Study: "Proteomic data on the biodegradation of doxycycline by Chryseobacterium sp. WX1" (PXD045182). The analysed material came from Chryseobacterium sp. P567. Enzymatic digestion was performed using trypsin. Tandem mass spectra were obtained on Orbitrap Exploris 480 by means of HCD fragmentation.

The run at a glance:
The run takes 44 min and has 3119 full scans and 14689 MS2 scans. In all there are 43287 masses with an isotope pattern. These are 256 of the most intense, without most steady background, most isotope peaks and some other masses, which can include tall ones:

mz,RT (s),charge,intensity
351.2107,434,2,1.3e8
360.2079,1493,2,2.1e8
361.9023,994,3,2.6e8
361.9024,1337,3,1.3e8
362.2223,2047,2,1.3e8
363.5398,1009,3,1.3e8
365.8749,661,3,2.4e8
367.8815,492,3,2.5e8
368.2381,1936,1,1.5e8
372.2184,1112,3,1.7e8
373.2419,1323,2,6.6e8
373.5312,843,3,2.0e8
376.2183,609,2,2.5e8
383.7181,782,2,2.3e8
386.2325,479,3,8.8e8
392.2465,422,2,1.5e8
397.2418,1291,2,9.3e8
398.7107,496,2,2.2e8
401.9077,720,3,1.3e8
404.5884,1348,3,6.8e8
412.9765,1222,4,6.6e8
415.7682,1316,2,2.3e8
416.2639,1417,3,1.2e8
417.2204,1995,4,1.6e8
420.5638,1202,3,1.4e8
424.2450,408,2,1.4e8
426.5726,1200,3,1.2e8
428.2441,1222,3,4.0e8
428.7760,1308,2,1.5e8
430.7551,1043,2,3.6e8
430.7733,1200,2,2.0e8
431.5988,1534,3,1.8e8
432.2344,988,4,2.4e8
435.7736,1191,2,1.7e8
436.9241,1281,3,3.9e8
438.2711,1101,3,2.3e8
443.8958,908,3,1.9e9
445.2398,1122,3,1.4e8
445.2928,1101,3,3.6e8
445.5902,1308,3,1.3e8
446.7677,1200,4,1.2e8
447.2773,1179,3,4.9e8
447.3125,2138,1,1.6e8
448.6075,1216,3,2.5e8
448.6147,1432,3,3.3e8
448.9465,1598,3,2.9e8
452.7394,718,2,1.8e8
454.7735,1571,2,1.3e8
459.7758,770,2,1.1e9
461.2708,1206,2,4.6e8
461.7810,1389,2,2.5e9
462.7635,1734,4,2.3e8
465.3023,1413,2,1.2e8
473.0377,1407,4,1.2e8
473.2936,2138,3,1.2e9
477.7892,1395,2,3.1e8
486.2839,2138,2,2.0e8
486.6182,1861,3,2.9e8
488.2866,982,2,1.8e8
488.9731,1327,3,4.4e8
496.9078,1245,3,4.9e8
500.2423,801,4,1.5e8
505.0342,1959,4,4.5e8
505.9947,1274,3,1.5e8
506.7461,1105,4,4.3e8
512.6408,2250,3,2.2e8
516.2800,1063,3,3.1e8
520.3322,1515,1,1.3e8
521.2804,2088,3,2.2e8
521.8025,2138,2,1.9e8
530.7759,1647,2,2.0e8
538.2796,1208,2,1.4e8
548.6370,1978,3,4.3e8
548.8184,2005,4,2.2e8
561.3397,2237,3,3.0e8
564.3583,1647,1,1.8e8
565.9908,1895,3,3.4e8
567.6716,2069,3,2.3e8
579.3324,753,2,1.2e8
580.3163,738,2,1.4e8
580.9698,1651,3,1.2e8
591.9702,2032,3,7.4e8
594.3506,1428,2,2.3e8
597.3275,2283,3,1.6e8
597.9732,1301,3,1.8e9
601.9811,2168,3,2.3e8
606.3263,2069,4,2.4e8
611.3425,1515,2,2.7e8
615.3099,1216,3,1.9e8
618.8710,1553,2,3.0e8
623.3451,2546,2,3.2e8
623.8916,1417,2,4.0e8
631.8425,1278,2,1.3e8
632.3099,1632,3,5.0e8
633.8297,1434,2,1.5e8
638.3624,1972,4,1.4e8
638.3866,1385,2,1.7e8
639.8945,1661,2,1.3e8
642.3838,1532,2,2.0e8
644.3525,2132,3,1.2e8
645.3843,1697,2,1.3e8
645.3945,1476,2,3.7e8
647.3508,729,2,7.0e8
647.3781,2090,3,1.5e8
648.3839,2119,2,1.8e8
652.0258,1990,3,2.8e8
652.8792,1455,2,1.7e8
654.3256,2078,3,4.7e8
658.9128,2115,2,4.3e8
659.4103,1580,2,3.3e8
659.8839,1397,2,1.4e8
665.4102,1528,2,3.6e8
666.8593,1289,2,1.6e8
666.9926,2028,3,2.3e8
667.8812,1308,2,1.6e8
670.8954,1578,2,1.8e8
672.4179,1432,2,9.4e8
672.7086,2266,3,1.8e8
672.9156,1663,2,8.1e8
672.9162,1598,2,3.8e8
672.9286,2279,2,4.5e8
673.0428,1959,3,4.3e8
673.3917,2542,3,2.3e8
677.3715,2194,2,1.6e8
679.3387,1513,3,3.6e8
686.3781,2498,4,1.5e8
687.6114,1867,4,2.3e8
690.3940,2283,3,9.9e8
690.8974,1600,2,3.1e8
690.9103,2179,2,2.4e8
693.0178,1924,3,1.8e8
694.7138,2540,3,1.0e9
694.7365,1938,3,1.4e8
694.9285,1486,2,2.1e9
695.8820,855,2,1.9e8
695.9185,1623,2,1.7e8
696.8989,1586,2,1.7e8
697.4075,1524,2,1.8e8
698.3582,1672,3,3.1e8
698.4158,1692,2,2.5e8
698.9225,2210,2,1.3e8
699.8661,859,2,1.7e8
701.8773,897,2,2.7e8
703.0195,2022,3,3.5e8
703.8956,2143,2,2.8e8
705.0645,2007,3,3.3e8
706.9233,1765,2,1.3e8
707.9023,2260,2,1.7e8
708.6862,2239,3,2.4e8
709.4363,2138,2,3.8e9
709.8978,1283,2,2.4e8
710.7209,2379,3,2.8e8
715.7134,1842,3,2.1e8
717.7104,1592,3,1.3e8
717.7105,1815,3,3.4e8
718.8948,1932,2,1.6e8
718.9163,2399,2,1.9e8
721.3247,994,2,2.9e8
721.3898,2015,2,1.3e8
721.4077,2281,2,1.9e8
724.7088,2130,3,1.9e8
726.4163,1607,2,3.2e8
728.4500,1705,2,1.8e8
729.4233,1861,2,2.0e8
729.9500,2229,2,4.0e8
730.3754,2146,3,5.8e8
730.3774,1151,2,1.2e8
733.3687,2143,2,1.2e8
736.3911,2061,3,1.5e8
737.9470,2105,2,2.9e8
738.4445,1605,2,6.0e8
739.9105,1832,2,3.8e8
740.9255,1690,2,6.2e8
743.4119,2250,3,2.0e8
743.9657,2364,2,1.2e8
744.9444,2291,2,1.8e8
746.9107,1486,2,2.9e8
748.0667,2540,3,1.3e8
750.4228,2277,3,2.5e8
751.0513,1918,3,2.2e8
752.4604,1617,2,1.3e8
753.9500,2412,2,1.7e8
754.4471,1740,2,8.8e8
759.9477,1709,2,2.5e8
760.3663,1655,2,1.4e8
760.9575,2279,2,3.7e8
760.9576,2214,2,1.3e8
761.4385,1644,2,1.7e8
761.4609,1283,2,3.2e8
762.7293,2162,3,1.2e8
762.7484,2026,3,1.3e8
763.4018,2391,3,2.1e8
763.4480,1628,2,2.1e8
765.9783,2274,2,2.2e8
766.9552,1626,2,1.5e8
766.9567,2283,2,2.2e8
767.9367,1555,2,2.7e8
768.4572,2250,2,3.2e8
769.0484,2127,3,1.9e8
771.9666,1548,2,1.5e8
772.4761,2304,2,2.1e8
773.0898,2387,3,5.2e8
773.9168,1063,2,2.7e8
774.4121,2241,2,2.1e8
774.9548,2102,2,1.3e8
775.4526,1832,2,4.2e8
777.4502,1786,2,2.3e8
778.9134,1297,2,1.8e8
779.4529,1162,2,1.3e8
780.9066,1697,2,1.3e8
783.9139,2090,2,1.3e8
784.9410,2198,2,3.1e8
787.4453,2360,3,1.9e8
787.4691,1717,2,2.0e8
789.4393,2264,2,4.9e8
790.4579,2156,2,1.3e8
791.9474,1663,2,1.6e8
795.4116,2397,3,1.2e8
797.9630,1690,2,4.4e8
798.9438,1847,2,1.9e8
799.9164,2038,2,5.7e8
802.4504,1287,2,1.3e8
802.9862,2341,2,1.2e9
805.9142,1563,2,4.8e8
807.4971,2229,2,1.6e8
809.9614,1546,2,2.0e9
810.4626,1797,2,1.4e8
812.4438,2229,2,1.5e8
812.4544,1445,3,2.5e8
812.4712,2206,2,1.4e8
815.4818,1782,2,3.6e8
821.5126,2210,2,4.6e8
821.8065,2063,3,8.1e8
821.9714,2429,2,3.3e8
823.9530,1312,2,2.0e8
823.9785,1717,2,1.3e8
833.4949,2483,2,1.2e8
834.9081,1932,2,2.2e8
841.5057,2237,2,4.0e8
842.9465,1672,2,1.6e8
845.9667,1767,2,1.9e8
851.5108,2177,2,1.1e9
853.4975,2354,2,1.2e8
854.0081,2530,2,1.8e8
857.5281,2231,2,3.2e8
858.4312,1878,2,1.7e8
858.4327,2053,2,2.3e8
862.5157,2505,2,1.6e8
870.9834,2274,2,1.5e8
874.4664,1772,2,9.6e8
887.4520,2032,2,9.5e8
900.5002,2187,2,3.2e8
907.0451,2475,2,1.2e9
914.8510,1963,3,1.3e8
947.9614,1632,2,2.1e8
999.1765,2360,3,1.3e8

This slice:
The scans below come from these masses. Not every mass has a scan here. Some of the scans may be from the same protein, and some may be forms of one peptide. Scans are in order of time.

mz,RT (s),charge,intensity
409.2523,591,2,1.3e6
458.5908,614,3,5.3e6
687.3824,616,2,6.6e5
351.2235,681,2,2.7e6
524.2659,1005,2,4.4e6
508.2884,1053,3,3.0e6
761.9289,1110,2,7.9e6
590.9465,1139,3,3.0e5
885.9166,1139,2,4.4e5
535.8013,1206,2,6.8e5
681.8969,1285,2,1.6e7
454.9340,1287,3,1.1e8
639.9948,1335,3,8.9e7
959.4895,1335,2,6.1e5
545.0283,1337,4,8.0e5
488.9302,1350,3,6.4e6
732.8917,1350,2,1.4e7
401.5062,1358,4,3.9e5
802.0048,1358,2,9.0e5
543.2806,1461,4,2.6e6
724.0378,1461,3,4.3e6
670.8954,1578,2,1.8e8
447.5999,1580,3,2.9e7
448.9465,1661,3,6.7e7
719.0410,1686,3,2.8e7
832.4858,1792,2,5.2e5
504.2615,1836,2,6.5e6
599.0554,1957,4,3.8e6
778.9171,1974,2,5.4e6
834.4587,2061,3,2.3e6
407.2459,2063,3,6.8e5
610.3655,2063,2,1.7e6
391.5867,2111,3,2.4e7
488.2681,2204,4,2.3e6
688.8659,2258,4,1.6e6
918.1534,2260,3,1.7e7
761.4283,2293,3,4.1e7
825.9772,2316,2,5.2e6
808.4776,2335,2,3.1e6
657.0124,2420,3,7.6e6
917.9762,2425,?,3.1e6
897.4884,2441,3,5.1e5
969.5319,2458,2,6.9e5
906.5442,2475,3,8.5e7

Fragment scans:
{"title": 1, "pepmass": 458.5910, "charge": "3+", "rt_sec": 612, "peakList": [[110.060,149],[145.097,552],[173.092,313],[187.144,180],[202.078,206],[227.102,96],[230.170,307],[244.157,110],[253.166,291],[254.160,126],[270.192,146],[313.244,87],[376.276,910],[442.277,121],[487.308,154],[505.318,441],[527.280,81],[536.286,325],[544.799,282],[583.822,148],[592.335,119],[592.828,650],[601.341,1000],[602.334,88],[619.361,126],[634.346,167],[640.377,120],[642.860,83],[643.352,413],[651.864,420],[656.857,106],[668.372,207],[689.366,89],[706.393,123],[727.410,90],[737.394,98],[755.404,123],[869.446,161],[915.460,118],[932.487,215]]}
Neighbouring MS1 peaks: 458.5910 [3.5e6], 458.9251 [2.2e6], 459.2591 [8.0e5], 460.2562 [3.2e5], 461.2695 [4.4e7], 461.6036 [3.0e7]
Rank 1: ATIRPESNEK(tmt) (99%)
Annotation: 145.097 (a2), 173.092 (b2), 227.102 (PE internal), 230.170 (intact tag), 244.157 (y2-H2O²⁺), 253.166 (y2²⁺), 254.160 (RP internal), 270.192 (IR internal), 376.276 (y1), 442.277 (b4), 487.308 (y2-H2O), 505.318 (y2), 536.286 (y7-NH3²⁺), 544.799 (y7²⁺), 592.335 (y8-H2O²⁺), 592.828 (y8-NH3²⁺), 601.341 (y8²⁺), 602.334 (y3-NH3), 619.361 (y3), 640.377 (a6), 642.860 (y9-H2O²⁺), 643.352 (y9-NH3²⁺), 651.864 (y9²⁺), 668.372 (b6), 689.366 (y4-NH3), 706.393 (y4), 727.410 (a7), 737.394 (b7-H2O), 755.404 (b7), 869.446 (b8), 915.460 (y6-NH3), 932.487 (y6)

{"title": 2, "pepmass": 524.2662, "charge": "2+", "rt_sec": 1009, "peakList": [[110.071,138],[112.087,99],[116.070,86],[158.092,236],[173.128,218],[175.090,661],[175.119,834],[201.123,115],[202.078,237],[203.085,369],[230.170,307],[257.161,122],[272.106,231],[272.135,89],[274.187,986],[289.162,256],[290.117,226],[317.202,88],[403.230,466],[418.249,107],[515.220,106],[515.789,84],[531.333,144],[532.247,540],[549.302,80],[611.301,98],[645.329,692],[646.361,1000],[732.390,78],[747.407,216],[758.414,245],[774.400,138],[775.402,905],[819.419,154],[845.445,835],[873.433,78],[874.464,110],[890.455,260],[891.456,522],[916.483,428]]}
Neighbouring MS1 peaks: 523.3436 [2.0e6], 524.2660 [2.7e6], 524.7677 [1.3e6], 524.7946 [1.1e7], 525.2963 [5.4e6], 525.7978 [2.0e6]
Rank 1: MASLINENR (99%)
Annotation: 112.087 (R-NH3 immonium), 158.092 (y1-NH3), 173.128 (SL-CO internal), 175.090 (a2), 175.119 (y1), 201.123 (SL internal), 203.085 (b2), 272.106 (b3-H2O), 272.135 (y2-NH3), 289.162 (y2), 290.117 (b3), 515.220 (y4-NH3), 532.247 (y4), 645.329 (y5), 758.414 (y6), 845.445 (y7), 916.483 (y8)

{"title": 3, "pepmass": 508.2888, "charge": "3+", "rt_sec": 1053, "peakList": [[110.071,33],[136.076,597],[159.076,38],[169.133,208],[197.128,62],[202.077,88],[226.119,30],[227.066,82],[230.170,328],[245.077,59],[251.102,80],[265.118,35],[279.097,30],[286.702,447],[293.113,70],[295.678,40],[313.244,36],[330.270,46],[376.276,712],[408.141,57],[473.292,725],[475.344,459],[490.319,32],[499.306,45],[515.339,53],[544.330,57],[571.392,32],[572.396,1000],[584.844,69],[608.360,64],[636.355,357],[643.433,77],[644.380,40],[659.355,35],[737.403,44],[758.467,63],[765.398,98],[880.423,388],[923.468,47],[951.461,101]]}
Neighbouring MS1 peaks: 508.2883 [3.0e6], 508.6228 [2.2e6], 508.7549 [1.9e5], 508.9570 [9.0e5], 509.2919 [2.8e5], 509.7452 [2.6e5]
Rank 1: K(tmt)DYEDAPVK(tmt) (95%)
Annotation: 136.076 (Y immonium), 169.133 (PV-CO internal), 197.128 (PV internal), 227.066 (ED-H2O internal), 230.170 (intact tag), 245.077 (ED internal), 251.102 (DY-CO internal), 265.118 (YE-CO internal), 279.097 (DY internal), 286.702 (y3²⁺), 293.113 (YE internal), 330.270 (a1), 376.276 (y1), 408.141 (DYE internal), 473.292 (b2), 475.344 (y2), 572.396 (y3), 608.360 (a3), 636.355 (b3), 643.433 (y4), 737.403 (a4), 758.467 (y5), 765.398 (b4), 880.423 (b5), 923.468 (a6), 951.461 (b6)

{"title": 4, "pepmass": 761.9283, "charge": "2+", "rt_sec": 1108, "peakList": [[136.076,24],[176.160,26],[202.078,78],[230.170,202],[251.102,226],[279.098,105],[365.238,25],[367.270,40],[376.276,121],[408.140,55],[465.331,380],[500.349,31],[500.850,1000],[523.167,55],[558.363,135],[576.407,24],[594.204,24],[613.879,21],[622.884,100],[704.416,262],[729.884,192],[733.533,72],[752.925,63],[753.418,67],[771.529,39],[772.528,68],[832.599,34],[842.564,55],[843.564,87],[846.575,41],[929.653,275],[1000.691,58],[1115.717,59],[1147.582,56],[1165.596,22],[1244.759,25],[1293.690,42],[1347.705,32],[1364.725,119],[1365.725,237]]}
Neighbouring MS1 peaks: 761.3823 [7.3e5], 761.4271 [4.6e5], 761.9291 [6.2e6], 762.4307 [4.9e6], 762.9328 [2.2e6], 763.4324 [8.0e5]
Rank 1: DYEDAPVK(tmt)K(tmt) (99%)
Annotation: 136.076 (Y immonium), 230.170 (intact tag), 251.102 (a2), 279.098 (b2), 376.276 (y1), 408.140 (b3), 465.331 (y4²⁺), 500.850 (y5²⁺), 523.167 (b4), 558.363 (y6²⁺), 594.204 (b5), 613.879 (y7-H2O²⁺), 622.884 (y7²⁺), 704.416 (y8²⁺), 733.533 (y2), 752.925 (precursor-H2O²⁺), 753.418 (precursor-NH3²⁺), 832.599 (y3), 929.653 (y4), 1000.691 (y5), 1115.717 (y6), 1147.582 (b8), 1244.759 (y7)

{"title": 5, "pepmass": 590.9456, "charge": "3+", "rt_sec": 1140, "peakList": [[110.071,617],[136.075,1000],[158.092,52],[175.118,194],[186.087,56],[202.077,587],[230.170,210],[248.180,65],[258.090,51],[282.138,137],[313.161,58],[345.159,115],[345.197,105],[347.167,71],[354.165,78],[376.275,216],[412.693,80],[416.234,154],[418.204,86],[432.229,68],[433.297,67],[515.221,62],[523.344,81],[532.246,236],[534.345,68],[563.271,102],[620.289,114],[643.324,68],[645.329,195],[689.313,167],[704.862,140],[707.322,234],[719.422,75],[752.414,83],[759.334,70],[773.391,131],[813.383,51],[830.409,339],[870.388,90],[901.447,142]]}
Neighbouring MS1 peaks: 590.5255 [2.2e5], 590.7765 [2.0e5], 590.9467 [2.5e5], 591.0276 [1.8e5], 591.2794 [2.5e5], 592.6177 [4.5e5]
Rank 1: (tmt)-N(deam)AM(ox)GSYAGQLNAGDR (99%)
Annotation: 136.075 (Y immonium), 158.092 (y1-NH3), 175.118 (y1), 186.087 (GQ internal), 230.170 (intact tag), 345.197 (b1), 347.167 (y3), 416.234 (b2), 418.204 (y4), 515.221 (y5-NH3), 532.246 (y5), 563.271 (b3), 620.289 (b4), 643.324 (b5-CH4SO), 645.329 (y6), 689.313 (b5-H2O), 707.322 (b5), 773.391 (y7), 813.383 (y8-NH3), 830.409 (y8), 870.388 (b6), 901.447 (y9)

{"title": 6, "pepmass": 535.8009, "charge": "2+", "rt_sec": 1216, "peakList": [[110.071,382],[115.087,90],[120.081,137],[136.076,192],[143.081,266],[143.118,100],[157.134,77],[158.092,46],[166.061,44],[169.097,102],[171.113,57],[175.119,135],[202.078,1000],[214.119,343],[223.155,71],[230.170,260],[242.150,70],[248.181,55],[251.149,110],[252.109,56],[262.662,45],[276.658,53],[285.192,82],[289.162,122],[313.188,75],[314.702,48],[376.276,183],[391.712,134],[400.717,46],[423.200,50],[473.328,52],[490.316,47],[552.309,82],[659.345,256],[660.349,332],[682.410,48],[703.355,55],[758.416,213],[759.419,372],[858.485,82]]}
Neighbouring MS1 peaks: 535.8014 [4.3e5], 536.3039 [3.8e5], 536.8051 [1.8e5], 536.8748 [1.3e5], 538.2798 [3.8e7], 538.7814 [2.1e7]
Rank 1: AAAVVGALENR (99%)
Annotation: 115.087 (a2), 143.081 (b2), 158.092 (y1-NH3), 175.119 (y1), 214.119 (b3), 242.150 (AAV internal), 285.192 (a4), 289.162 (y2), 313.188 (b4), 659.345 (y6), 758.416 (y7)

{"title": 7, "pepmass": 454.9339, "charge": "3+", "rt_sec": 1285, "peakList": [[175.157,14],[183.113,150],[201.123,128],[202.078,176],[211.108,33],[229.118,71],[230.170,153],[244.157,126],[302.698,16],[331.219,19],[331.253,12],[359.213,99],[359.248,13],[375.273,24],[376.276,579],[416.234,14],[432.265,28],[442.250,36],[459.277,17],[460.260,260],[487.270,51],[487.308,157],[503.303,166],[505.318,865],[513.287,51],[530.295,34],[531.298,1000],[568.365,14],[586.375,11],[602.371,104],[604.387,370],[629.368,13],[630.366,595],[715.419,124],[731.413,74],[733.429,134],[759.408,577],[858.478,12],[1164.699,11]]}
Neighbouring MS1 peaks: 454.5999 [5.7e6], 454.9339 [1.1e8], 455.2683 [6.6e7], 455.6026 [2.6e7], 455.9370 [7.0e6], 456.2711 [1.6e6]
Rank 1: (tmt)-Q(deam)TAVEVEK(tmt) (99%)
Annotation: 201.123 (VE-CO internal), 211.108 (VE-H2O internal), 229.118 (VE internal), 230.170 (intact tag), 244.157 (y2-H2O²⁺), 302.698 (y3²⁺), 331.219 (a1), 359.213 (b1), 359.248 (y1-NH3), 376.276 (y1), 432.265 (a2), 442.250 (b2-H2O), 460.260 (b2), 487.308 (y2-H2O), 503.303 (a3), 505.318 (y2), 513.287 (b3-H2O), 531.298 (b3), 586.375 (y3-H2O), 602.371 (a4), 604.387 (y3), 630.366 (b4), 715.419 (y4-H2O), 731.413 (a5), 733.429 (y4), 759.408 (b5), 858.478 (b6)

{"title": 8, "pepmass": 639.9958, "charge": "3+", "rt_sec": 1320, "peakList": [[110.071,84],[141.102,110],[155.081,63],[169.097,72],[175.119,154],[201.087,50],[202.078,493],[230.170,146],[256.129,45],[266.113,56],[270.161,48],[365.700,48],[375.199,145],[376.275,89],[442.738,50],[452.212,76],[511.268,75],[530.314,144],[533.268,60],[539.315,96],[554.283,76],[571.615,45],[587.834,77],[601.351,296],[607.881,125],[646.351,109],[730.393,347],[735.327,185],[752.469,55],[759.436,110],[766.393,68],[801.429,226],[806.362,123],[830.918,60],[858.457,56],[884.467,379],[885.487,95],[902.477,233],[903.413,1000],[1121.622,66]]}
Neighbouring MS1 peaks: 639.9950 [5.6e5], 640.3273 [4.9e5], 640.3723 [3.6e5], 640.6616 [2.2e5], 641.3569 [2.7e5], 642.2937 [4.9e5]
Rank 1: (tmt)-GVGSAEATIPASASDAER (99%)
Annotation: 141.102 (PA-CO internal), 169.097 (PA internal), 175.119 (y1), 201.087 (AE internal), 230.170 (intact tag), 256.129 (PAS internal), 375.199 (y3), 452.212 (y9²⁺), 530.314 (b4), 601.351 (b5), 730.393 (b6), 735.327 (y7), 801.429 (b7), 806.362 (y8), 884.467 (b8-H2O), 902.477 (b8), 903.413 (y9)

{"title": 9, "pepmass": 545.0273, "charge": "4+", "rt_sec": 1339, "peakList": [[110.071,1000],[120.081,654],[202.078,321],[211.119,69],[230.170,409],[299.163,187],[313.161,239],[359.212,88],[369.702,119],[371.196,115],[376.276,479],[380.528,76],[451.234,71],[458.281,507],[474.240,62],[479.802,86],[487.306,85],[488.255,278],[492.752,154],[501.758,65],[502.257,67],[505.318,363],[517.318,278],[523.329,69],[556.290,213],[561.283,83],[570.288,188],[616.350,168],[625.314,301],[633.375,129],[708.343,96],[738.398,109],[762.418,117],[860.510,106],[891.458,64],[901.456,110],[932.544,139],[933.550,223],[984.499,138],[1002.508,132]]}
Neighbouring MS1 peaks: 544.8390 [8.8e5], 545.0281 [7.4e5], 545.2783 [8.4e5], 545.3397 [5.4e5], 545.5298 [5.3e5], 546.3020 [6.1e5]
Rank 1: (tmt)-EEHLYTHFEEQEK(tmt) (99%)
Annotation: 110.071 (H immonium), 120.081 (F immonium), 230.170 (intact tag), 313.161 (b3²⁺), 359.212 (b1), 369.702 (b4²⁺), 376.276 (y1), 380.528 (b7³⁺), 451.234 (b5²⁺), 487.306 (y2-H2O), 488.255 (b2), 492.752 (b6-H2O²⁺), 501.758 (b6²⁺), 502.257 (b6²⁺ 13C), 505.318 (y2), 561.283 (b7-H2O²⁺), 570.288 (b7²⁺), 616.350 (y3-NH3), 625.314 (b3), 633.375 (y3), 708.343 (b9²⁺), 738.398 (b4), 762.418 (y4), 891.458 (y5), 901.456 (b5), 984.499 (b6-H2O), 1002.508 (b6)

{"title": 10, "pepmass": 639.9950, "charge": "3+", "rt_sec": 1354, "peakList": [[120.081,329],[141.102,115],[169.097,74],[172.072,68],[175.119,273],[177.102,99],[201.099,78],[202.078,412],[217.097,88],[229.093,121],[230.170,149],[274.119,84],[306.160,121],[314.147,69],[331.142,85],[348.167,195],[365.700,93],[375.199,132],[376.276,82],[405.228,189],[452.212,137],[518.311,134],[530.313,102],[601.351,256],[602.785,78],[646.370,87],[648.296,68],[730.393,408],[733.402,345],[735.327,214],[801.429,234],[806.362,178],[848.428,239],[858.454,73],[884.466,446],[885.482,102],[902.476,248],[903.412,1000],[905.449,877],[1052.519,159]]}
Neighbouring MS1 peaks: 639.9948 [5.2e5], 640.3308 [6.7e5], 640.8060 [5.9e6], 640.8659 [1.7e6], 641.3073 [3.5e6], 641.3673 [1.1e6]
Same precursor as scan 8. Shared peaks include that scan's b7, b8, y1, y3, y7, y8, y9 and y9²⁺.
Rank 1: (tmt)-GVGSAEATIPASASDAER (99%)
Annotation: 141.102 (PA-CO internal), 169.097 (PA internal), 175.119 (y1), 230.170 (intact tag), 375.199 (y3), 452.212 (y9²⁺), 530.313 (b4), 601.351 (b5), 648.296 (y6), 730.393 (b6), 735.327 (y7), 801.429 (b7), 806.362 (y8), 884.466 (b8-H2O), 902.476 (b8), 903.412 (y9)

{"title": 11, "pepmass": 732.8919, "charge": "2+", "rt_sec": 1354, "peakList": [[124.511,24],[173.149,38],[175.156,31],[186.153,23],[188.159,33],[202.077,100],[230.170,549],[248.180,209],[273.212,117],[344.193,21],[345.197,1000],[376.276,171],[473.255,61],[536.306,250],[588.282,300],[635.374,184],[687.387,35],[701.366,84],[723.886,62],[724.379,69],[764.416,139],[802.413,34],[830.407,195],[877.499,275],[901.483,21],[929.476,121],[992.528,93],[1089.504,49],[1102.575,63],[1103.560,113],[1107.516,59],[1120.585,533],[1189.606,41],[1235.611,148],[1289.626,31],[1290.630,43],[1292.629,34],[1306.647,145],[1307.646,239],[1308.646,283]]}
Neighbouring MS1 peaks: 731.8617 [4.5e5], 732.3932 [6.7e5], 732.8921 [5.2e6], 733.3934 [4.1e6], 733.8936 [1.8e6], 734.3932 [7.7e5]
Rank 1: (tmt)-DQDIEVC(cam)K(tmt) (99%)
Annotation: 230.170 (intact tag), 345.197 (b1), 376.276 (y1), 473.255 (b2), 536.306 (y2), 588.282 (b3), 635.374 (y3), 701.366 (b4), 723.886 (precursor-H2O²⁺), 724.379 (precursor-NH3²⁺), 764.416 (y4), 802.413 (a5), 830.407 (b5), 877.499 (y5), 901.483 (a6), 929.476 (b6), 992.528 (y6), 1089.504 (b7), 1102.575 (y7-H2O), 1103.560 (y7-NH3), 1120.585 (y7)

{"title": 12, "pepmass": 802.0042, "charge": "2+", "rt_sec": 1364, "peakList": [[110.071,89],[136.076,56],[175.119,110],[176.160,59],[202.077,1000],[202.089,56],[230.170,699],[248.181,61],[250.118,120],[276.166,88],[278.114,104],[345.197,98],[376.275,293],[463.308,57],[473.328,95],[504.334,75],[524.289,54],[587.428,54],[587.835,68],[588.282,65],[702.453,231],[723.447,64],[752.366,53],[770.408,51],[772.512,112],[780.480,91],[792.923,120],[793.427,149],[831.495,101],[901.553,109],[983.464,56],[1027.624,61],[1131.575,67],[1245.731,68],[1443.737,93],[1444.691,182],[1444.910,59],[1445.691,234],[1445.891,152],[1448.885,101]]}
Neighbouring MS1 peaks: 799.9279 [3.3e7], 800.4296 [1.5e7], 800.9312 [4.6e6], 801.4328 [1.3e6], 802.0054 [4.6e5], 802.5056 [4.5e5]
Rank 1: (tmt)-K(tmt)DEPVISK(tmt) (99%)
Annotation: 230.170 (intact tag), 376.275 (y1), 463.308 (y2), 587.428 (b1), 702.453 (b2), 772.512 (y5), 831.495 (b3), 901.553 (y6), 1027.624 (b5)

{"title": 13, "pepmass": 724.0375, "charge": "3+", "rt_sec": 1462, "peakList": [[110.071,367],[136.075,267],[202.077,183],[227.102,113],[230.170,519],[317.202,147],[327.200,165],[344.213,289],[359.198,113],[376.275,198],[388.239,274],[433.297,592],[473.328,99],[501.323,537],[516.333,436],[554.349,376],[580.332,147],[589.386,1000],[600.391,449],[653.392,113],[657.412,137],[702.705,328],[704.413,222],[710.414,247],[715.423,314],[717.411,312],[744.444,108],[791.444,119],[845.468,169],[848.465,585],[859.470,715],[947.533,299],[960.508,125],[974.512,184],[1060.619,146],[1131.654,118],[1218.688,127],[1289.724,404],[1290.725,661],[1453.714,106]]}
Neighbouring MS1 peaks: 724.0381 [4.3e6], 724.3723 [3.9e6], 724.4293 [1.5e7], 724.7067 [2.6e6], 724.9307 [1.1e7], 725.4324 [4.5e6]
Rank 1: (tmt)-NPIYQETASYGHM(ox)GK(tmt) (99%)
Annotation: 110.071 (H immonium), 136.075 (Y immonium), 230.170 (intact tag), 327.200 (y4-CH4SO²⁺), 344.213 (b1), 359.198 (y4²⁺), 376.275 (y1), 433.297 (y2), 516.333 (y3-CH4SO), 554.349 (b3), 580.332 (y3), 653.392 (y4-CH4SO), 702.705 (precursor-CH4SO³⁺), 710.414 (y5-CH4SO), 717.411 (b4), 845.468 (b5), 960.508 (y7-CH4SO), 974.512 (b6), 1453.714 (b11)

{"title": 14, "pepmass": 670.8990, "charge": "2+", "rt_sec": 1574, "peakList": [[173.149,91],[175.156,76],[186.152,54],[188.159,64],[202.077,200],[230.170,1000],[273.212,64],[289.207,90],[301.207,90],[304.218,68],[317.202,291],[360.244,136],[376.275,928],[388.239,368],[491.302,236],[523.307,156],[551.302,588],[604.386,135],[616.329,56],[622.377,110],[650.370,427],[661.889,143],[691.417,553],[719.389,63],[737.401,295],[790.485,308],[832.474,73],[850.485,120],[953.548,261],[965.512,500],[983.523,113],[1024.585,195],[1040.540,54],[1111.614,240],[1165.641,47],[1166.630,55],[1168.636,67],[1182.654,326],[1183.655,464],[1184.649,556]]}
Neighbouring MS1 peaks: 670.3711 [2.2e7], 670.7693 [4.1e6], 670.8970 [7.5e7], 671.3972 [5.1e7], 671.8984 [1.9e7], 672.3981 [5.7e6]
Rank 1: (tmt)-SAYVSIDK(tmt) (90%)
Annotation: 230.170 (intact tag), 289.207 (a1), 317.202 (b1), 360.244 (a2), 376.275 (y1), 388.239 (b2), 491.302 (y2), 523.307 (a3), 551.302 (b3), 604.386 (y3), 622.377 (a4), 650.370 (b4), 661.889 (precursor-H2O²⁺), 691.417 (y4), 719.389 (b5-H2O), 737.401 (b5), 790.485 (y5), 832.474 (b6-H2O), 850.485 (b6), 953.548 (y6), 965.512 (b7), 1024.585 (y7)

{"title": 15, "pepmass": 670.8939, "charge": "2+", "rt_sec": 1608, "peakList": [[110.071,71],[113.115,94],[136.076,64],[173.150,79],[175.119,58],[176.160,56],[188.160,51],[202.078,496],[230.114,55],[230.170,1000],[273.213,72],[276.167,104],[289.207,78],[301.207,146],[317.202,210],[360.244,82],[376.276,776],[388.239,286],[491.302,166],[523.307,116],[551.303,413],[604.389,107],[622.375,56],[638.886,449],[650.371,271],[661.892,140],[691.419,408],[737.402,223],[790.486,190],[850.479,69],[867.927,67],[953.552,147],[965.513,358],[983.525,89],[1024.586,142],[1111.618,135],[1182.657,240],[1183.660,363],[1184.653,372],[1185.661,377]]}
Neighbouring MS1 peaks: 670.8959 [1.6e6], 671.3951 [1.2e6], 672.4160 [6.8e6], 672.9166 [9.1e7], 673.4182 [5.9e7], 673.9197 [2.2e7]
Same precursor as scan 14. Shared peaks include scan 14's b7, y1, y2, y3, y4, y5, y6 and y7.
Rank 1: (tmt)-SAYVSIDK(tmt) (99%)
Annotation: 136.076 (Y immonium), 230.170 (intact tag), 289.207 (a1), 317.202 (b1), 360.244 (a2), 376.276 (y1), 388.239 (b2), 491.302 (y2), 523.307 (a3), 551.303 (b3), 604.389 (y3), 622.375 (a4), 650.371 (b4), 661.892 (precursor-H2O²⁺), 691.419 (y4), 737.402 (b5), 790.486 (y5), 850.479 (b6), 953.552 (y6), 965.513 (b7), 1024.586 (y7)

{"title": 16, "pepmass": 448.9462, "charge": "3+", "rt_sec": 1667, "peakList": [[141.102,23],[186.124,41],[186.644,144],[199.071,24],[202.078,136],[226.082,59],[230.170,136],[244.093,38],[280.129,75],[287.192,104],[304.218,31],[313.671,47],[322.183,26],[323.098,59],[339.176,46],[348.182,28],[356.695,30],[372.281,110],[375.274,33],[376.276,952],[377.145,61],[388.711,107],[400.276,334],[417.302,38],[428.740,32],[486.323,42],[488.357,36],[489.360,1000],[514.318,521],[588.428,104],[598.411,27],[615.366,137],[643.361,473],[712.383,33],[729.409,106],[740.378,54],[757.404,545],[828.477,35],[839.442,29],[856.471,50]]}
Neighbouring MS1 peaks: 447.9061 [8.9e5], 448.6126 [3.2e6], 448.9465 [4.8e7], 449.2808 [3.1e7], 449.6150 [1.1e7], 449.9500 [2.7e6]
Rank 1: (tmt)-GINQ(deam)NVLK(tmt) (98%)
Annotation: 230.170 (intact tag), 244.093 (NQ(deam) internal), 287.192 (b1), 372.281 (a2), 376.276 (y1), 400.276 (b2), 486.323 (a3), 489.360 (y2), 514.318 (b3), 588.428 (y3), 615.366 (a4), 643.361 (b4), 729.409 (a5), 740.378 (b5-NH3), 757.404 (b5), 828.477 (a6), 839.442 (b6-NH3), 856.471 (b6)

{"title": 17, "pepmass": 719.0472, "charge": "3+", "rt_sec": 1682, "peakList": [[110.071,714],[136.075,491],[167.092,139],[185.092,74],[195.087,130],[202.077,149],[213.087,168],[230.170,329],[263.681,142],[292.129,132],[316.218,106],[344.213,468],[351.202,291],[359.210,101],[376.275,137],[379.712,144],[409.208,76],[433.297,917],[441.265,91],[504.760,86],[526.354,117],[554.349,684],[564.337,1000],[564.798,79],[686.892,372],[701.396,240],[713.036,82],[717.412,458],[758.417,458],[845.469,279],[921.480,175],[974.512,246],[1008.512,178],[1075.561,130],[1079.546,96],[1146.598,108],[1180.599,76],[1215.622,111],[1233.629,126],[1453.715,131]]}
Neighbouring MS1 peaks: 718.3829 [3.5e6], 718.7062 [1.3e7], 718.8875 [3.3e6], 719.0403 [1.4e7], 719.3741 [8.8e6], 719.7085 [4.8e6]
Rank 1: (tmt)-NPIYQETASYGHMGK(tmt) picked at isotope +1 (90%)
Annotation: 110.071 (H immonium), 136.075 (Y immonium), 167.092 (GH-CO internal), 195.087 (GH internal), 230.170 (intact tag), 292.129 (YQ internal), 316.218 (a1), 344.213 (b1), 351.202 (y4²⁺), 376.275 (y1), 379.712 (y5²⁺), 433.297 (y2), 441.265 (b2), 504.760 (y7²⁺), 526.354 (a3), 554.349 (b3), 564.337 (y3), 701.396 (y4), 713.036 (precursor-NH3³⁺), 717.412 (b4), 758.417 (y5), 845.469 (b5), 921.480 (y6), 974.512 (b6), 1008.512 (y7), 1075.561 (b7), 1079.546 (y8), 1146.598 (b8), 1180.599 (y9), 1215.622 (b9-H2O), 1233.629 (b9), 1453.715 (b11)

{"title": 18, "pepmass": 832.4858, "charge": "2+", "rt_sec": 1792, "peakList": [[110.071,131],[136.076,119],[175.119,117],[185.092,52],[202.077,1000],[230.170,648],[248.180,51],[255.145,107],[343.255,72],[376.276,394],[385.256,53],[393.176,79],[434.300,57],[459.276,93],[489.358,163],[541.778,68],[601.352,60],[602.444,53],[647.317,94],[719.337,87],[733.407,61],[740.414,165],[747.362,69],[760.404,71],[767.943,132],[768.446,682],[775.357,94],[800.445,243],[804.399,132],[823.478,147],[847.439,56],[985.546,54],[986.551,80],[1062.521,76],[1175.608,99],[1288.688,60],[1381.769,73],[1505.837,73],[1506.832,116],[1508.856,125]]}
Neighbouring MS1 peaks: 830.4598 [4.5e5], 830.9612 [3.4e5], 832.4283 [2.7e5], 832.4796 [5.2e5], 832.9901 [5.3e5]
Rank 1: (tmt)-SNSELSSQILK(tmt) (99%)
Annotation: 230.170 (intact tag), 376.276 (y1), 489.358 (y2), 602.444 (y3), 647.317 (b4), 760.404 (b5), 823.478 (precursor-H2O²⁺), 847.439 (b6), 1062.521 (b8), 1175.608 (b9), 1288.688 (b10)

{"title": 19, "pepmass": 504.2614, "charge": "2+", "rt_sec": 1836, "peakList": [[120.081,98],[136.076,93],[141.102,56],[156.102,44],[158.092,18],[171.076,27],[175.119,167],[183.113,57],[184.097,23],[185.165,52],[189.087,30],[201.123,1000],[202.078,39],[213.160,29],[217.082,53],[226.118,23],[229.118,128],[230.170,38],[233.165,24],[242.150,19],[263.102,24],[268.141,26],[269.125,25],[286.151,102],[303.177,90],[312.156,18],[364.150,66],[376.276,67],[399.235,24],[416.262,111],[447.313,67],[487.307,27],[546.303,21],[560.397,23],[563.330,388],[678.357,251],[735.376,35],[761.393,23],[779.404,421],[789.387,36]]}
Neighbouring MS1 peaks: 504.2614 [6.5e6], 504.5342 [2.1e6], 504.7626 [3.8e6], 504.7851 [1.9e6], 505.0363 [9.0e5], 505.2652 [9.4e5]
Rank 1: DLTDFIQR (99%)
Annotation: 120.081 (F immonium), 158.092 (y1-NH3), 175.119 (y1), 189.087 (TD-CO internal), 201.123 (a2), 217.082 (TD internal), 229.118 (b2), 242.150 (IQ internal), 263.102 (DF internal), 286.151 (y2-NH3), 303.177 (y2), 312.156 (b3-H2O), 364.150 (TDF internal), 399.235 (y3-NH3), 416.262 (y3), 546.303 (y4-NH3), 563.330 (y4), 678.357 (y5), 761.393 (y6-H2O), 779.404 (y6)

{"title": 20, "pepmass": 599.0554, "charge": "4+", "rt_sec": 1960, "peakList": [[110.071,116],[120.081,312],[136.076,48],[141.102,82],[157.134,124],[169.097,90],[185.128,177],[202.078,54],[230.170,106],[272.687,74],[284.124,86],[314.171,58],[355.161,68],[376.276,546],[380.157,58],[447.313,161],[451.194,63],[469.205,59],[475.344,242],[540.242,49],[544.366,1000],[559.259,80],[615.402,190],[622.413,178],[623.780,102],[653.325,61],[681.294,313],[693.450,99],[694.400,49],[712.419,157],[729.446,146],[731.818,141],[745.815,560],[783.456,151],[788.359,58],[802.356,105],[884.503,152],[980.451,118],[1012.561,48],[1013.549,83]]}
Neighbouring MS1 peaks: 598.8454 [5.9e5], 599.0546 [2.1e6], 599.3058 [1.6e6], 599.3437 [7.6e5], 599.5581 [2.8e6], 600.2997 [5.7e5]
Rank 1: (tmt)-AQDAYSDHEN(deam)EIPAFVK(tmt) (98%)
Annotation: 110.071 (H immonium), 120.081 (F immonium), 136.076 (Y immonium), 141.102 (PA-CO internal), 169.097 (PA internal), 230.170 (intact tag), 376.276 (y1), 475.344 (y2), 559.259 (b8²⁺), 622.413 (y3), 623.780 (b9²⁺), 681.294 (b10²⁺), 693.450 (y4), 745.815 (b11²⁺), 802.356 (b12²⁺), 980.451 (b7)

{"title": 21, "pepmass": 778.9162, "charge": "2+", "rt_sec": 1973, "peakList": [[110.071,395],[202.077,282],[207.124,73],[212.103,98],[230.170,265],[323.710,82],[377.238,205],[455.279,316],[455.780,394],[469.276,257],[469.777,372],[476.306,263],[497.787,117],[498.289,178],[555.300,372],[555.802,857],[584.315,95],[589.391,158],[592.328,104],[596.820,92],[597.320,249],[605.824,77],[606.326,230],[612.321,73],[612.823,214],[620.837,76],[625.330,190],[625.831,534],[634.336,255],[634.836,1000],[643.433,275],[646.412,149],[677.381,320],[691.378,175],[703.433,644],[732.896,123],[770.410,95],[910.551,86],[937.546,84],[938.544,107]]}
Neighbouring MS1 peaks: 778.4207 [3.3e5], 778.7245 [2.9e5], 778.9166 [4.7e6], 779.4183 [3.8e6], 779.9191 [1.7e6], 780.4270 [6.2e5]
Rank 1: (tmt)-FVIGGPHGDTGLTG (99%)
Annotation: 110.071 (H immonium), 212.103 (GGP internal), 230.170 (intact tag), 377.238 (b1), 469.276 (b7²⁺), 476.306 (b2), 497.787 (b8²⁺), 555.300 (b9²⁺), 589.391 (b3), 596.820 (b10-H2O²⁺), 605.824 (b10²⁺), 625.330 (b11-H2O²⁺), 634.336 (b11²⁺), 646.412 (b4), 703.433 (b5), 770.410 (precursor-NH3²⁺), 937.546 (b7)

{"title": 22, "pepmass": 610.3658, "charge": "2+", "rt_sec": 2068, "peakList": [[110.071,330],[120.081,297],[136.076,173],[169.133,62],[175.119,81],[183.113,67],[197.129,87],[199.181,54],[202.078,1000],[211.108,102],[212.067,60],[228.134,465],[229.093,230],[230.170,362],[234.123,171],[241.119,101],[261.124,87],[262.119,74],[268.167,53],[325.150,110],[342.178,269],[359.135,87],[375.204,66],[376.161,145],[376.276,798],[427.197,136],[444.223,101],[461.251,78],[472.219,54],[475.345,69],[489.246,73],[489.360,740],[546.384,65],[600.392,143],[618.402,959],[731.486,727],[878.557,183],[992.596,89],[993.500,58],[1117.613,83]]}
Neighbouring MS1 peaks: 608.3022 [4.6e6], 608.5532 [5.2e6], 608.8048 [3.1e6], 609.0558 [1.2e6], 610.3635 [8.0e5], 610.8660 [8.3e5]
Rank 1: INNFLELK(tmt) (99%)
Annotation: 120.081 (F immonium), 211.108 (b2-NH3), 228.134 (b2), 229.093 (NN internal), 230.170 (intact tag), 234.123 (NF-CO internal), 262.119 (NF internal), 325.150 (b3-NH3), 342.178 (b3), 375.204 (NFL internal), 376.161 (NNF internal), 376.276 (y1), 461.251 (a4), 472.219 (b4-NH3), 489.246 (b4), 489.360 (y2), 600.392 (y3-H2O), 618.402 (y3), 731.486 (y4), 878.557 (y5), 992.596 (y6)

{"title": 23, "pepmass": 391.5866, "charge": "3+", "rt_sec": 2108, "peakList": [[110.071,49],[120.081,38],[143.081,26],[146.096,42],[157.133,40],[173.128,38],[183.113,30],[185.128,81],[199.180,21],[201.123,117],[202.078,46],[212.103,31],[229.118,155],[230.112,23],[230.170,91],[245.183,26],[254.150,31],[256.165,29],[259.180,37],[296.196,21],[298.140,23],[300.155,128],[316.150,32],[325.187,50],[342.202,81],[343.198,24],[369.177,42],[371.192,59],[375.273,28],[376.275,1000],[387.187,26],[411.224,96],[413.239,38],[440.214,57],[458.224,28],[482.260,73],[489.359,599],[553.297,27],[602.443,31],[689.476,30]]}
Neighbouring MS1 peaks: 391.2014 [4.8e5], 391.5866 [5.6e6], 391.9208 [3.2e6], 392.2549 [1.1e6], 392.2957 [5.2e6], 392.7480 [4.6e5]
Rank 1: LDLAASIIK(tmt) (99%)
Annotation: 143.081 (AA internal), 157.133 (LA-CO internal), 185.128 (LA internal), 201.123 (a2), 212.103 (AAS-H2O internal), 229.118 (b2), 230.112 (AAS internal), 230.170 (intact tag), 245.183 (y2²⁺), 256.165 (LAA internal), 300.155 (DLA internal), 342.202 (b3), 343.198 (LAAS internal), 371.192 (DLAA internal), 376.275 (y1), 413.239 (b4), 489.359 (y2), 553.297 (b6-H2O), 602.443 (y3), 689.476 (y4)

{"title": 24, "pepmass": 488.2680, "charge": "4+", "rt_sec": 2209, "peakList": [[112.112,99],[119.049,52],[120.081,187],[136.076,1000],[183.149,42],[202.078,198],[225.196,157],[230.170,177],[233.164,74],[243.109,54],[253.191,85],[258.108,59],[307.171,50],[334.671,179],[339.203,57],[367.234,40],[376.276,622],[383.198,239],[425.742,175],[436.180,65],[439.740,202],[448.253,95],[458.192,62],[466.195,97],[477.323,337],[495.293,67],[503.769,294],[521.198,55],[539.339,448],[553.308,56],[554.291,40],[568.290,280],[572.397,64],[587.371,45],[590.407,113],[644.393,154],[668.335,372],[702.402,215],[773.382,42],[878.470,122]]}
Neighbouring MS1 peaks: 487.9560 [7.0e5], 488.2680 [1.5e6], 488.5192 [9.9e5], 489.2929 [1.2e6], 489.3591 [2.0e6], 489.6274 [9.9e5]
Rank 1: (tmt)-WHDPLQEIYYK(tmt) (99%)
Annotation: 136.076 (Y immonium), 230.170 (intact tag), 258.108 (QE internal), 334.671 (b3²⁺), 339.203 (PLQ internal), 376.276 (y1), 383.198 (b4²⁺), 439.740 (b5²⁺), 503.769 (b6²⁺), 539.339 (y2), 553.308 (b2), 568.290 (b7²⁺), 668.335 (b3), 702.402 (y3), 878.470 (b5)

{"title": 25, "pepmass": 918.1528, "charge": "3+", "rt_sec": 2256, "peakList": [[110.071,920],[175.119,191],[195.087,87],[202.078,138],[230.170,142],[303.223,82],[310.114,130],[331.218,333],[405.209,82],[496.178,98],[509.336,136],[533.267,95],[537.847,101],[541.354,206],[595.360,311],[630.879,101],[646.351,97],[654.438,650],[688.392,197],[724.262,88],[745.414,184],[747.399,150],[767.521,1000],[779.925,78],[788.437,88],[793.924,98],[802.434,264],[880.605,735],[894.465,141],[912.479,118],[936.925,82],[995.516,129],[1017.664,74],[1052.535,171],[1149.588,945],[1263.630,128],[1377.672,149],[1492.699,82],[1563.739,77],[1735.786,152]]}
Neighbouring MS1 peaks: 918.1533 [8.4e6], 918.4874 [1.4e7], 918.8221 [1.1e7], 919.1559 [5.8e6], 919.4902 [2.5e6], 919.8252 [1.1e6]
Rank 1: (tmt)-TPLLLIHGDADNNPGTFTLQTER (99%)
Annotation: 110.071 (H immonium), 175.119 (y1), 195.087 (HG internal), 230.170 (intact tag), 303.223 (a1), 310.114 (HGD internal), 331.218 (b1), 405.209 (y3), 509.336 (b7²⁺), 533.267 (y4), 537.847 (b8²⁺), 541.354 (b3), 595.360 (b9²⁺), 630.879 (b10²⁺), 646.351 (y5), 654.438 (b4), 688.392 (b11²⁺), 745.414 (b12²⁺), 747.399 (y6), 767.521 (b5), 793.924 (b13-NH3²⁺), 802.434 (b13²⁺), 880.605 (b6), 894.465 (y7), 912.479 (precursor-NH3³⁺), 936.925 (y17²⁺), 995.516 (y8), 1017.664 (b7), 1052.535 (y9), 1149.588 (y10), 1263.630 (y11), 1377.672 (y12), 1492.699 (y13), 1563.739 (y14), 1735.786 (y16)

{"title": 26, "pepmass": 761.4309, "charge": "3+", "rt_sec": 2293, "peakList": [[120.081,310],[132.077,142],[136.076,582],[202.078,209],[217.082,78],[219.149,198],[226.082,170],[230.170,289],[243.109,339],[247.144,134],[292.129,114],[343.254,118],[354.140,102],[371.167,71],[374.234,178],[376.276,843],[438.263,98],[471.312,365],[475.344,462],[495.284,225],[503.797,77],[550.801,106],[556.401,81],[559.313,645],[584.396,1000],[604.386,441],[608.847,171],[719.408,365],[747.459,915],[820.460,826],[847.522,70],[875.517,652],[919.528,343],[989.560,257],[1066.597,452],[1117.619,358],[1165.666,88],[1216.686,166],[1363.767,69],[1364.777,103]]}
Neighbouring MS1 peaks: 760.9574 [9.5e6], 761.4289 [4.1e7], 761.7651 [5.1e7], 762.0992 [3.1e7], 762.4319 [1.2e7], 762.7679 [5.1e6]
Rank 1: (tmt)-IQLYQNQVFVTDEVK(tmt) (99%)
Annotation: 120.081 (F immonium), 136.076 (Y immonium), 217.082 (TD internal), 219.149 (VF-CO internal), 230.170 (intact tag), 243.109 (QN internal), 247.144 (VF internal), 292.129 (YQ internal), 343.254 (b1), 371.167 (QNQ internal), 376.276 (y1), 471.312 (b2), 475.344 (y2), 556.401 (a3), 584.396 (b3), 604.386 (y3), 719.408 (y4), 747.459 (b4), 820.460 (y5), 847.522 (a5), 875.517 (b5), 919.528 (y6), 989.560 (b6), 1066.597 (y7), 1117.619 (b7), 1165.666 (y8), 1216.686 (b8), 1363.767 (b9), 1364.777 (b9 13C)

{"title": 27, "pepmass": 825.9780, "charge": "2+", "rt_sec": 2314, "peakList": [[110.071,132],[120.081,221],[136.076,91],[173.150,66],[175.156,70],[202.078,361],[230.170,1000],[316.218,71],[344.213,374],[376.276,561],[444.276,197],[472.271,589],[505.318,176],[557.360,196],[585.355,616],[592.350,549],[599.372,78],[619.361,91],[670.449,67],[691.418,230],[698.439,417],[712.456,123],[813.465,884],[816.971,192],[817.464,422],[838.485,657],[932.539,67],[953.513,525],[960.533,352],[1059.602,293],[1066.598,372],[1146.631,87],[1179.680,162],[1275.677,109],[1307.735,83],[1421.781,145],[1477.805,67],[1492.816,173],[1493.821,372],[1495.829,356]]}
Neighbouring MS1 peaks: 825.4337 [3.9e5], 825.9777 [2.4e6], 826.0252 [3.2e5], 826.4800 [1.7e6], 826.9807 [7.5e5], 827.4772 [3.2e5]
Rank 1: (tmt)-NQLIDFVSEK(tmt) (99%)
Annotation: 120.081 (F immonium), 230.170 (intact tag), 316.218 (a1), 344.213 (b1), 376.276 (y1), 444.276 (a2), 472.271 (b2), 505.318 (y2), 557.360 (a3), 585.355 (b3), 592.350 (y3), 691.418 (y4), 698.439 (b4), 813.465 (b5), 816.971 (precursor-H2O²⁺), 817.464 (precursor-NH3²⁺), 838.485 (y5), 932.539 (a6), 953.513 (y6), 960.533 (b6), 1059.602 (b7), 1066.598 (y7), 1146.631 (b8), 1179.680 (y8), 1275.677 (b9), 1307.735 (y9)

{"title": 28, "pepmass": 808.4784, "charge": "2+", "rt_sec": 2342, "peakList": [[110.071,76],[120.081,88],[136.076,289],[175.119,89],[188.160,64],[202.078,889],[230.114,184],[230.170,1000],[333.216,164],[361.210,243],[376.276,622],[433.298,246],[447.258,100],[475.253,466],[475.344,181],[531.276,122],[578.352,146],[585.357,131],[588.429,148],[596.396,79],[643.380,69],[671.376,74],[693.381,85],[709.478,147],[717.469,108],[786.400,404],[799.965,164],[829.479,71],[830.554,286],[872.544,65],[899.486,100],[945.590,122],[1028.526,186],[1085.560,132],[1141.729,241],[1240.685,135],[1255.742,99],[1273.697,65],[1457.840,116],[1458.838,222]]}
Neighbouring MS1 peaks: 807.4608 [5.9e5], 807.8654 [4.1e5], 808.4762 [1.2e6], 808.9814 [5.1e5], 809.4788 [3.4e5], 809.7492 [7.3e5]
Rank 1: (tmt)-MNPVDLELVK(tmt) (99%)
Annotation: 230.170 (intact tag), 333.216 (a1), 361.210 (b1), 376.276 (y1), 447.258 (a2), 475.253 (b2), 475.344 (y2), 588.429 (y3), 643.380 (a4), 671.376 (b4), 717.469 (y4), 786.400 (b5), 799.965 (precursor-NH3²⁺), 830.554 (y5), 899.486 (b6), 945.590 (y6), 1028.526 (b7), 1240.685 (b9), 1255.742 (y9)

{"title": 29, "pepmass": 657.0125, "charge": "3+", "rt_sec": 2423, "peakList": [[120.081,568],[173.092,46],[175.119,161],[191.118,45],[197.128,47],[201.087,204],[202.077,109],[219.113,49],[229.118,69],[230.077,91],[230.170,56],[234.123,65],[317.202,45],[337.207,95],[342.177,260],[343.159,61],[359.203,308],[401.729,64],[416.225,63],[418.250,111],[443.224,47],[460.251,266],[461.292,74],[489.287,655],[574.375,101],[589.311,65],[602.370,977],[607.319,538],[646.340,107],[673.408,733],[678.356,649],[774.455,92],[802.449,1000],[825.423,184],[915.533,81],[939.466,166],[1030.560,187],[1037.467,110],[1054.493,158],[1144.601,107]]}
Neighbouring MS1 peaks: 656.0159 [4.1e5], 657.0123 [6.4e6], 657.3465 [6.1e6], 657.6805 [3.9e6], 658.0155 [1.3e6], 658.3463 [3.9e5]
Rank 1: (tmt)-STAIAELDNFAFTPSR (99%)
Annotation: 120.081 (F immonium), 173.092 (TA internal), 175.119 (y1), 191.118 (FA-CO internal), 201.087 (AE internal), 219.113 (FA internal), 229.118 (LD internal), 230.077 (DN internal), 230.170 (intact tag), 317.202 (b1), 342.177 (y3-NH3), 343.159 (LDN internal), 359.203 (y3), 418.250 (b2), 443.224 (y4-NH3), 460.251 (y4), 461.292 (a3), 489.287 (b3), 574.375 (a4), 589.311 (y5-H2O), 602.370 (b4), 607.319 (y5), 673.408 (b5), 678.356 (y6), 774.455 (a6), 802.449 (b6), 825.423 (y7), 915.533 (b7), 939.466 (y8), 1030.560 (b8), 1037.467 (y9-NH3), 1054.493 (y9), 1144.601 (b9)

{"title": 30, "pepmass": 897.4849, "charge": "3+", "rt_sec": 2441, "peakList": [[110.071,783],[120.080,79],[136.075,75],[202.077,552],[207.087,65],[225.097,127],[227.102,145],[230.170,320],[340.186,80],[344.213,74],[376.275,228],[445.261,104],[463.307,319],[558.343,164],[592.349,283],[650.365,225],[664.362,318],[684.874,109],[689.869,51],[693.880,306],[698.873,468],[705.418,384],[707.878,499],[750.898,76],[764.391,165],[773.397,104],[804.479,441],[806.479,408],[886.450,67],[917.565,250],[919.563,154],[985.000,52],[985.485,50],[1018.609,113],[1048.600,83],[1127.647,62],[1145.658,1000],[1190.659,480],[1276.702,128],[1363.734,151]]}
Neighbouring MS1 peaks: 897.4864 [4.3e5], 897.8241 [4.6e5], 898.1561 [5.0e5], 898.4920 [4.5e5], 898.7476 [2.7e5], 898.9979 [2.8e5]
Rank 1: (tmt)-NTIFVITGDHSMPEITLESK(tmt) (99%)
Annotation: 110.071 (H immonium), 120.080 (F immonium), 207.087 (HS-H2O internal), 225.097 (HS internal), 227.102 (PE internal), 230.170 (intact tag), 340.186 (PEI internal), 344.213 (b1), 376.275 (y1), 445.261 (b2), 463.307 (y2), 558.343 (b3), 592.349 (y3), 664.362 (b10²⁺), 698.873 (b11-H2O²⁺), 705.418 (b4), 707.878 (b11²⁺), 750.898 (y11²⁺), 764.391 (b12-H2O²⁺), 773.397 (b12²⁺), 804.479 (b5), 806.479 (y5), 886.450 (b14²⁺), 917.565 (b6), 919.563 (y6), 985.000 (b16-NH3²⁺), 1018.609 (b7), 1048.600 (y7), 1127.647 (y8-H2O), 1145.658 (y8), 1190.659 (b9), 1276.702 (y9), 1363.734 (y10)

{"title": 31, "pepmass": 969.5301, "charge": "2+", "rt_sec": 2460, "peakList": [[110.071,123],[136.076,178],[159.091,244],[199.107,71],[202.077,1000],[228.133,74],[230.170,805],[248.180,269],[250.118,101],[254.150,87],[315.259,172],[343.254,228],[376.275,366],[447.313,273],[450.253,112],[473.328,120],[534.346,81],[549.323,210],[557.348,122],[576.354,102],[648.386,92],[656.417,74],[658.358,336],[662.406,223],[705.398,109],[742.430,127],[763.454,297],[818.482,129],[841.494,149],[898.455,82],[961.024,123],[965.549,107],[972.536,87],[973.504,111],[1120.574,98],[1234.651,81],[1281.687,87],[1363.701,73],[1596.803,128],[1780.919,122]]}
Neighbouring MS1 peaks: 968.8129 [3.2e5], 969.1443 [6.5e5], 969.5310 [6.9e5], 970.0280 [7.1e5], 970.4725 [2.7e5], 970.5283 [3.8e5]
Rank 1: (tmt)-IAEDSVEFLEEAK(tmt) (99%)
Annotation: 230.170 (intact tag), 315.259 (a1), 343.254 (b1), 376.275 (y1), 447.313 (y2), 576.354 (y3), 658.358 (b4), 705.398 (y4), 818.482 (y5), 965.549 (y6), 973.504 (b7), 1120.574 (b8)

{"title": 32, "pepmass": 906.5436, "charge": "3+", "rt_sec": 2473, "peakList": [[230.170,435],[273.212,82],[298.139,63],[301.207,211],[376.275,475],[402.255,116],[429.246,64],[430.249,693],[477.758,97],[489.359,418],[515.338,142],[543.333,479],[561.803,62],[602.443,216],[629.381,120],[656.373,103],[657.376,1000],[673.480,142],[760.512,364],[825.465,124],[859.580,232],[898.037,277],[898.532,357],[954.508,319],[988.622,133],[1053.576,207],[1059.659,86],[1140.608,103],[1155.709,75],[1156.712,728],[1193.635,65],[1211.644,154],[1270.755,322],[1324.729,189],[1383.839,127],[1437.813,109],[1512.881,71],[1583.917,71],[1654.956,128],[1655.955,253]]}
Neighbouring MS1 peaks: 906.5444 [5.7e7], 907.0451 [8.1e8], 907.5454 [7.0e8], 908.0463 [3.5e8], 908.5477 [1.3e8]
Rank 1: (tmt)-ATIRPESN(deam)SK(tmt)LDLAASIIK(tmt) picked at isotope +2 (80%); else (tmt)-ATIRPESNSK(tmt)LDLAASIIK(tmt) picked at isotope +3 (5%); else something unlisted (15%)
Deamidation and a 13C precursor both add about 1 Da.
Annotation for the first candidate: 230.170 (intact tag), 273.212 (a1), 301.207 (b1), 376.275 (y1), 402.255 (b2), 489.359 (y2), 515.338 (b3), 602.443 (y3), 760.512 (y5), 1059.659 (y8), 1155.709 (y9-NH3), 1156.712 (y9-NH3 13C)

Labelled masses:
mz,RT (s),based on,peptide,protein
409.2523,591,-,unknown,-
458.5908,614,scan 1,ATIRPESNEK(tmt),OmpA family protein (A0A411DK54)
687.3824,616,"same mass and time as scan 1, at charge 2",ATIRPESNEK(tmt),OmpA family protein (A0A411DK54)
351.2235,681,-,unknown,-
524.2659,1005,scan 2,MASLINENR,htpG
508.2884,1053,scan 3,K(tmt)DYEDAPVK(tmt),OmpA family protein (A0A411DK54)
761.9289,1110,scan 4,DYEDAPVK(tmt)K(tmt),OmpA family protein (A0A411DK54)
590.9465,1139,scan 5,(tmt)-N(deam)AM(ox)GSYAGQLNAGDR,Cytochrome c (A0A411DRL5)
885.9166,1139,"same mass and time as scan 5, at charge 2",(tmt)-N(deam)AM(ox)GSYAGQLNAGDR,Cytochrome c (A0A411DRL5)
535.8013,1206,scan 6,AAAVVGALENR,OmpA family protein (A0A411DK54)
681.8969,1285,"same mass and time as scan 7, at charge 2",(tmt)-Q(deam)TAVEVEK(tmt),OmpA family protein (A0A411DK54)
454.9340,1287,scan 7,(tmt)-Q(deam)TAVEVEK(tmt),OmpA family protein (A0A411DK54)
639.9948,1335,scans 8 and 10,(tmt)-GVGSAEATIPASASDAER,OmpA family protein (A0A411DK54)
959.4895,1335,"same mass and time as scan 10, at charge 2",(tmt)-GVGSAEATIPASASDAER,OmpA family protein (A0A411DK54)
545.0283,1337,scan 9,(tmt)-EEHLYTHFEEQEK(tmt),Aromatic amino acid lyase (A0A411DNT8)
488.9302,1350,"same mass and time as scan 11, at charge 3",(tmt)-DQDIEVC(cam)K(tmt),OmpA family protein (A0A411DK54) (or a close relative)
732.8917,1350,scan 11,(tmt)-DQDIEVC(cam)K(tmt),OmpA family protein (A0A411DK54) (or a close relative)
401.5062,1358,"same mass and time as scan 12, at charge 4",(tmt)-K(tmt)DEPVISK(tmt),htpG
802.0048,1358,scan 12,(tmt)-K(tmt)DEPVISK(tmt),htpG
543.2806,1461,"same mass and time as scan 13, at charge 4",(tmt)-NPIYQETASYGHM(ox)GK(tmt),metK
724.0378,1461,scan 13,(tmt)-NPIYQETASYGHM(ox)GK(tmt),metK
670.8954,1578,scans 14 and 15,(tmt)-SAYVSIDK(tmt),OmpA family protein (A0A411DK54)
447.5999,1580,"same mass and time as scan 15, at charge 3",(tmt)-SAYVSIDK(tmt),OmpA family protein (A0A411DK54)
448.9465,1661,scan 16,(tmt)-GINQ(deam)NVLK(tmt),OmpA family protein (A0A411DK54)
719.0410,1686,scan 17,(tmt)-NPIYQETASYGHMGK(tmt) picked at isotope +1,metK
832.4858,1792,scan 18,(tmt)-SNSELSSQILK(tmt),htpG
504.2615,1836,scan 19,DLTDFIQR,htpG
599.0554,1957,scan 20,(tmt)-AQDAYSDHEN(deam)EIPAFVK(tmt),Cytochrome c (A0A411DRL5)
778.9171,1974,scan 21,(tmt)-FVIGGPHGDTGLTG,metK
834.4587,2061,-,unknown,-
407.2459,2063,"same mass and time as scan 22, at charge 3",INNFLELK(tmt),Aromatic amino acid lyase (A0A411DNT8)
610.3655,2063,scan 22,INNFLELK(tmt),Aromatic amino acid lyase (A0A411DNT8)
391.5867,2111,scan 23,LDLAASIIK(tmt),OmpA family protein (A0A411DK54)
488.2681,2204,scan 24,(tmt)-WHDPLQEIYYK(tmt),OmpA family protein (A0A411DK54)
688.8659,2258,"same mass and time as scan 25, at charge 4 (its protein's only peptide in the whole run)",(tmt)-TPLLLIHGDADNNPGTFTLQTER,S9 family peptidase (A0AAD0YU19) (rests on one peptide)
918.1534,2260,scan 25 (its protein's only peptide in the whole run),(tmt)-TPLLLIHGDADNNPGTFTLQTER,S9 family peptidase (A0AAD0YU19) (rests on one peptide)
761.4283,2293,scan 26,(tmt)-IQLYQNQVFVTDEVK(tmt),htpG
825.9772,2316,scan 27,(tmt)-NQLIDFVSEK(tmt),Glycosyltransferase (A0A411DLF1)
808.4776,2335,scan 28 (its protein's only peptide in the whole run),(tmt)-MNPVDLELVK(tmt),Tetratricopeptide repeat protein (A0A411DST0) (rests on one peptide)
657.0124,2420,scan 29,(tmt)-STAIAELDNFAFTPSR,Transcription antitermination protein NusB (A0A411DHY2)
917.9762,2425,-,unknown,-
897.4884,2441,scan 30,(tmt)-NTIFVITGDHSMPEITLESK(tmt),Glycosyltransferase (A0A411DLF1)
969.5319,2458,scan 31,(tmt)-IAEDSVEFLEEAK(tmt),htpG
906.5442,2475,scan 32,(tmt)-ATIRPESN(deam)SK(tmt)LDLAASIIK(tmt) picked at isotope +2 (uncertain),a variant or close relative of OmpA family protein (A0A411DK54)

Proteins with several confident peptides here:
- Scans 1, 3, 4, 6, 7, 8, 10, 11, 14, 15, 16, 23, 24 and 32: 12 peptides of OmpA family protein (EU348_05920, A0A411DK54, Chryseobacterium indologenes) or of its close relatives.
- Scans 2, 12, 18, 19, 26 and 31: 6 peptides of Chaperone protein HtpG (htpG, A0A411DU22, Chryseobacterium indologenes). These scans cover residues 174-186, 300-314, 363-371, 496-503, 577-587 and 616-623 of its 630 residues.
- Scans 5 and 20: 2 peptides of Cytochrome c (EU348_18240, A0A411DRL5, Chryseobacterium indologenes). These scans cover residues 48-64 and 178-192 of its 229 residues.
- Scans 9 and 22: 2 peptides of Aromatic amino acid lyase (EU348_12955, A0A411DNT8, Chryseobacterium indologenes). These scans cover residues 4-11 and 267-279 of its 507 residues.
- Scans 13, 17 and 21: 2 peptides of S-adenosylmethionine synthase (metK, A0A411DNV9, Chryseobacterium indologenes). These scans cover residues 250-263 and 370-384 of its 426 residues.
- Scans 27 and 30: 2 peptides of Glycosyltransferase (EU348_08030, A0A411DLF1, Chryseobacterium indologenes). These scans cover residues 977-996 and 1071-1080 of its 1145 residues.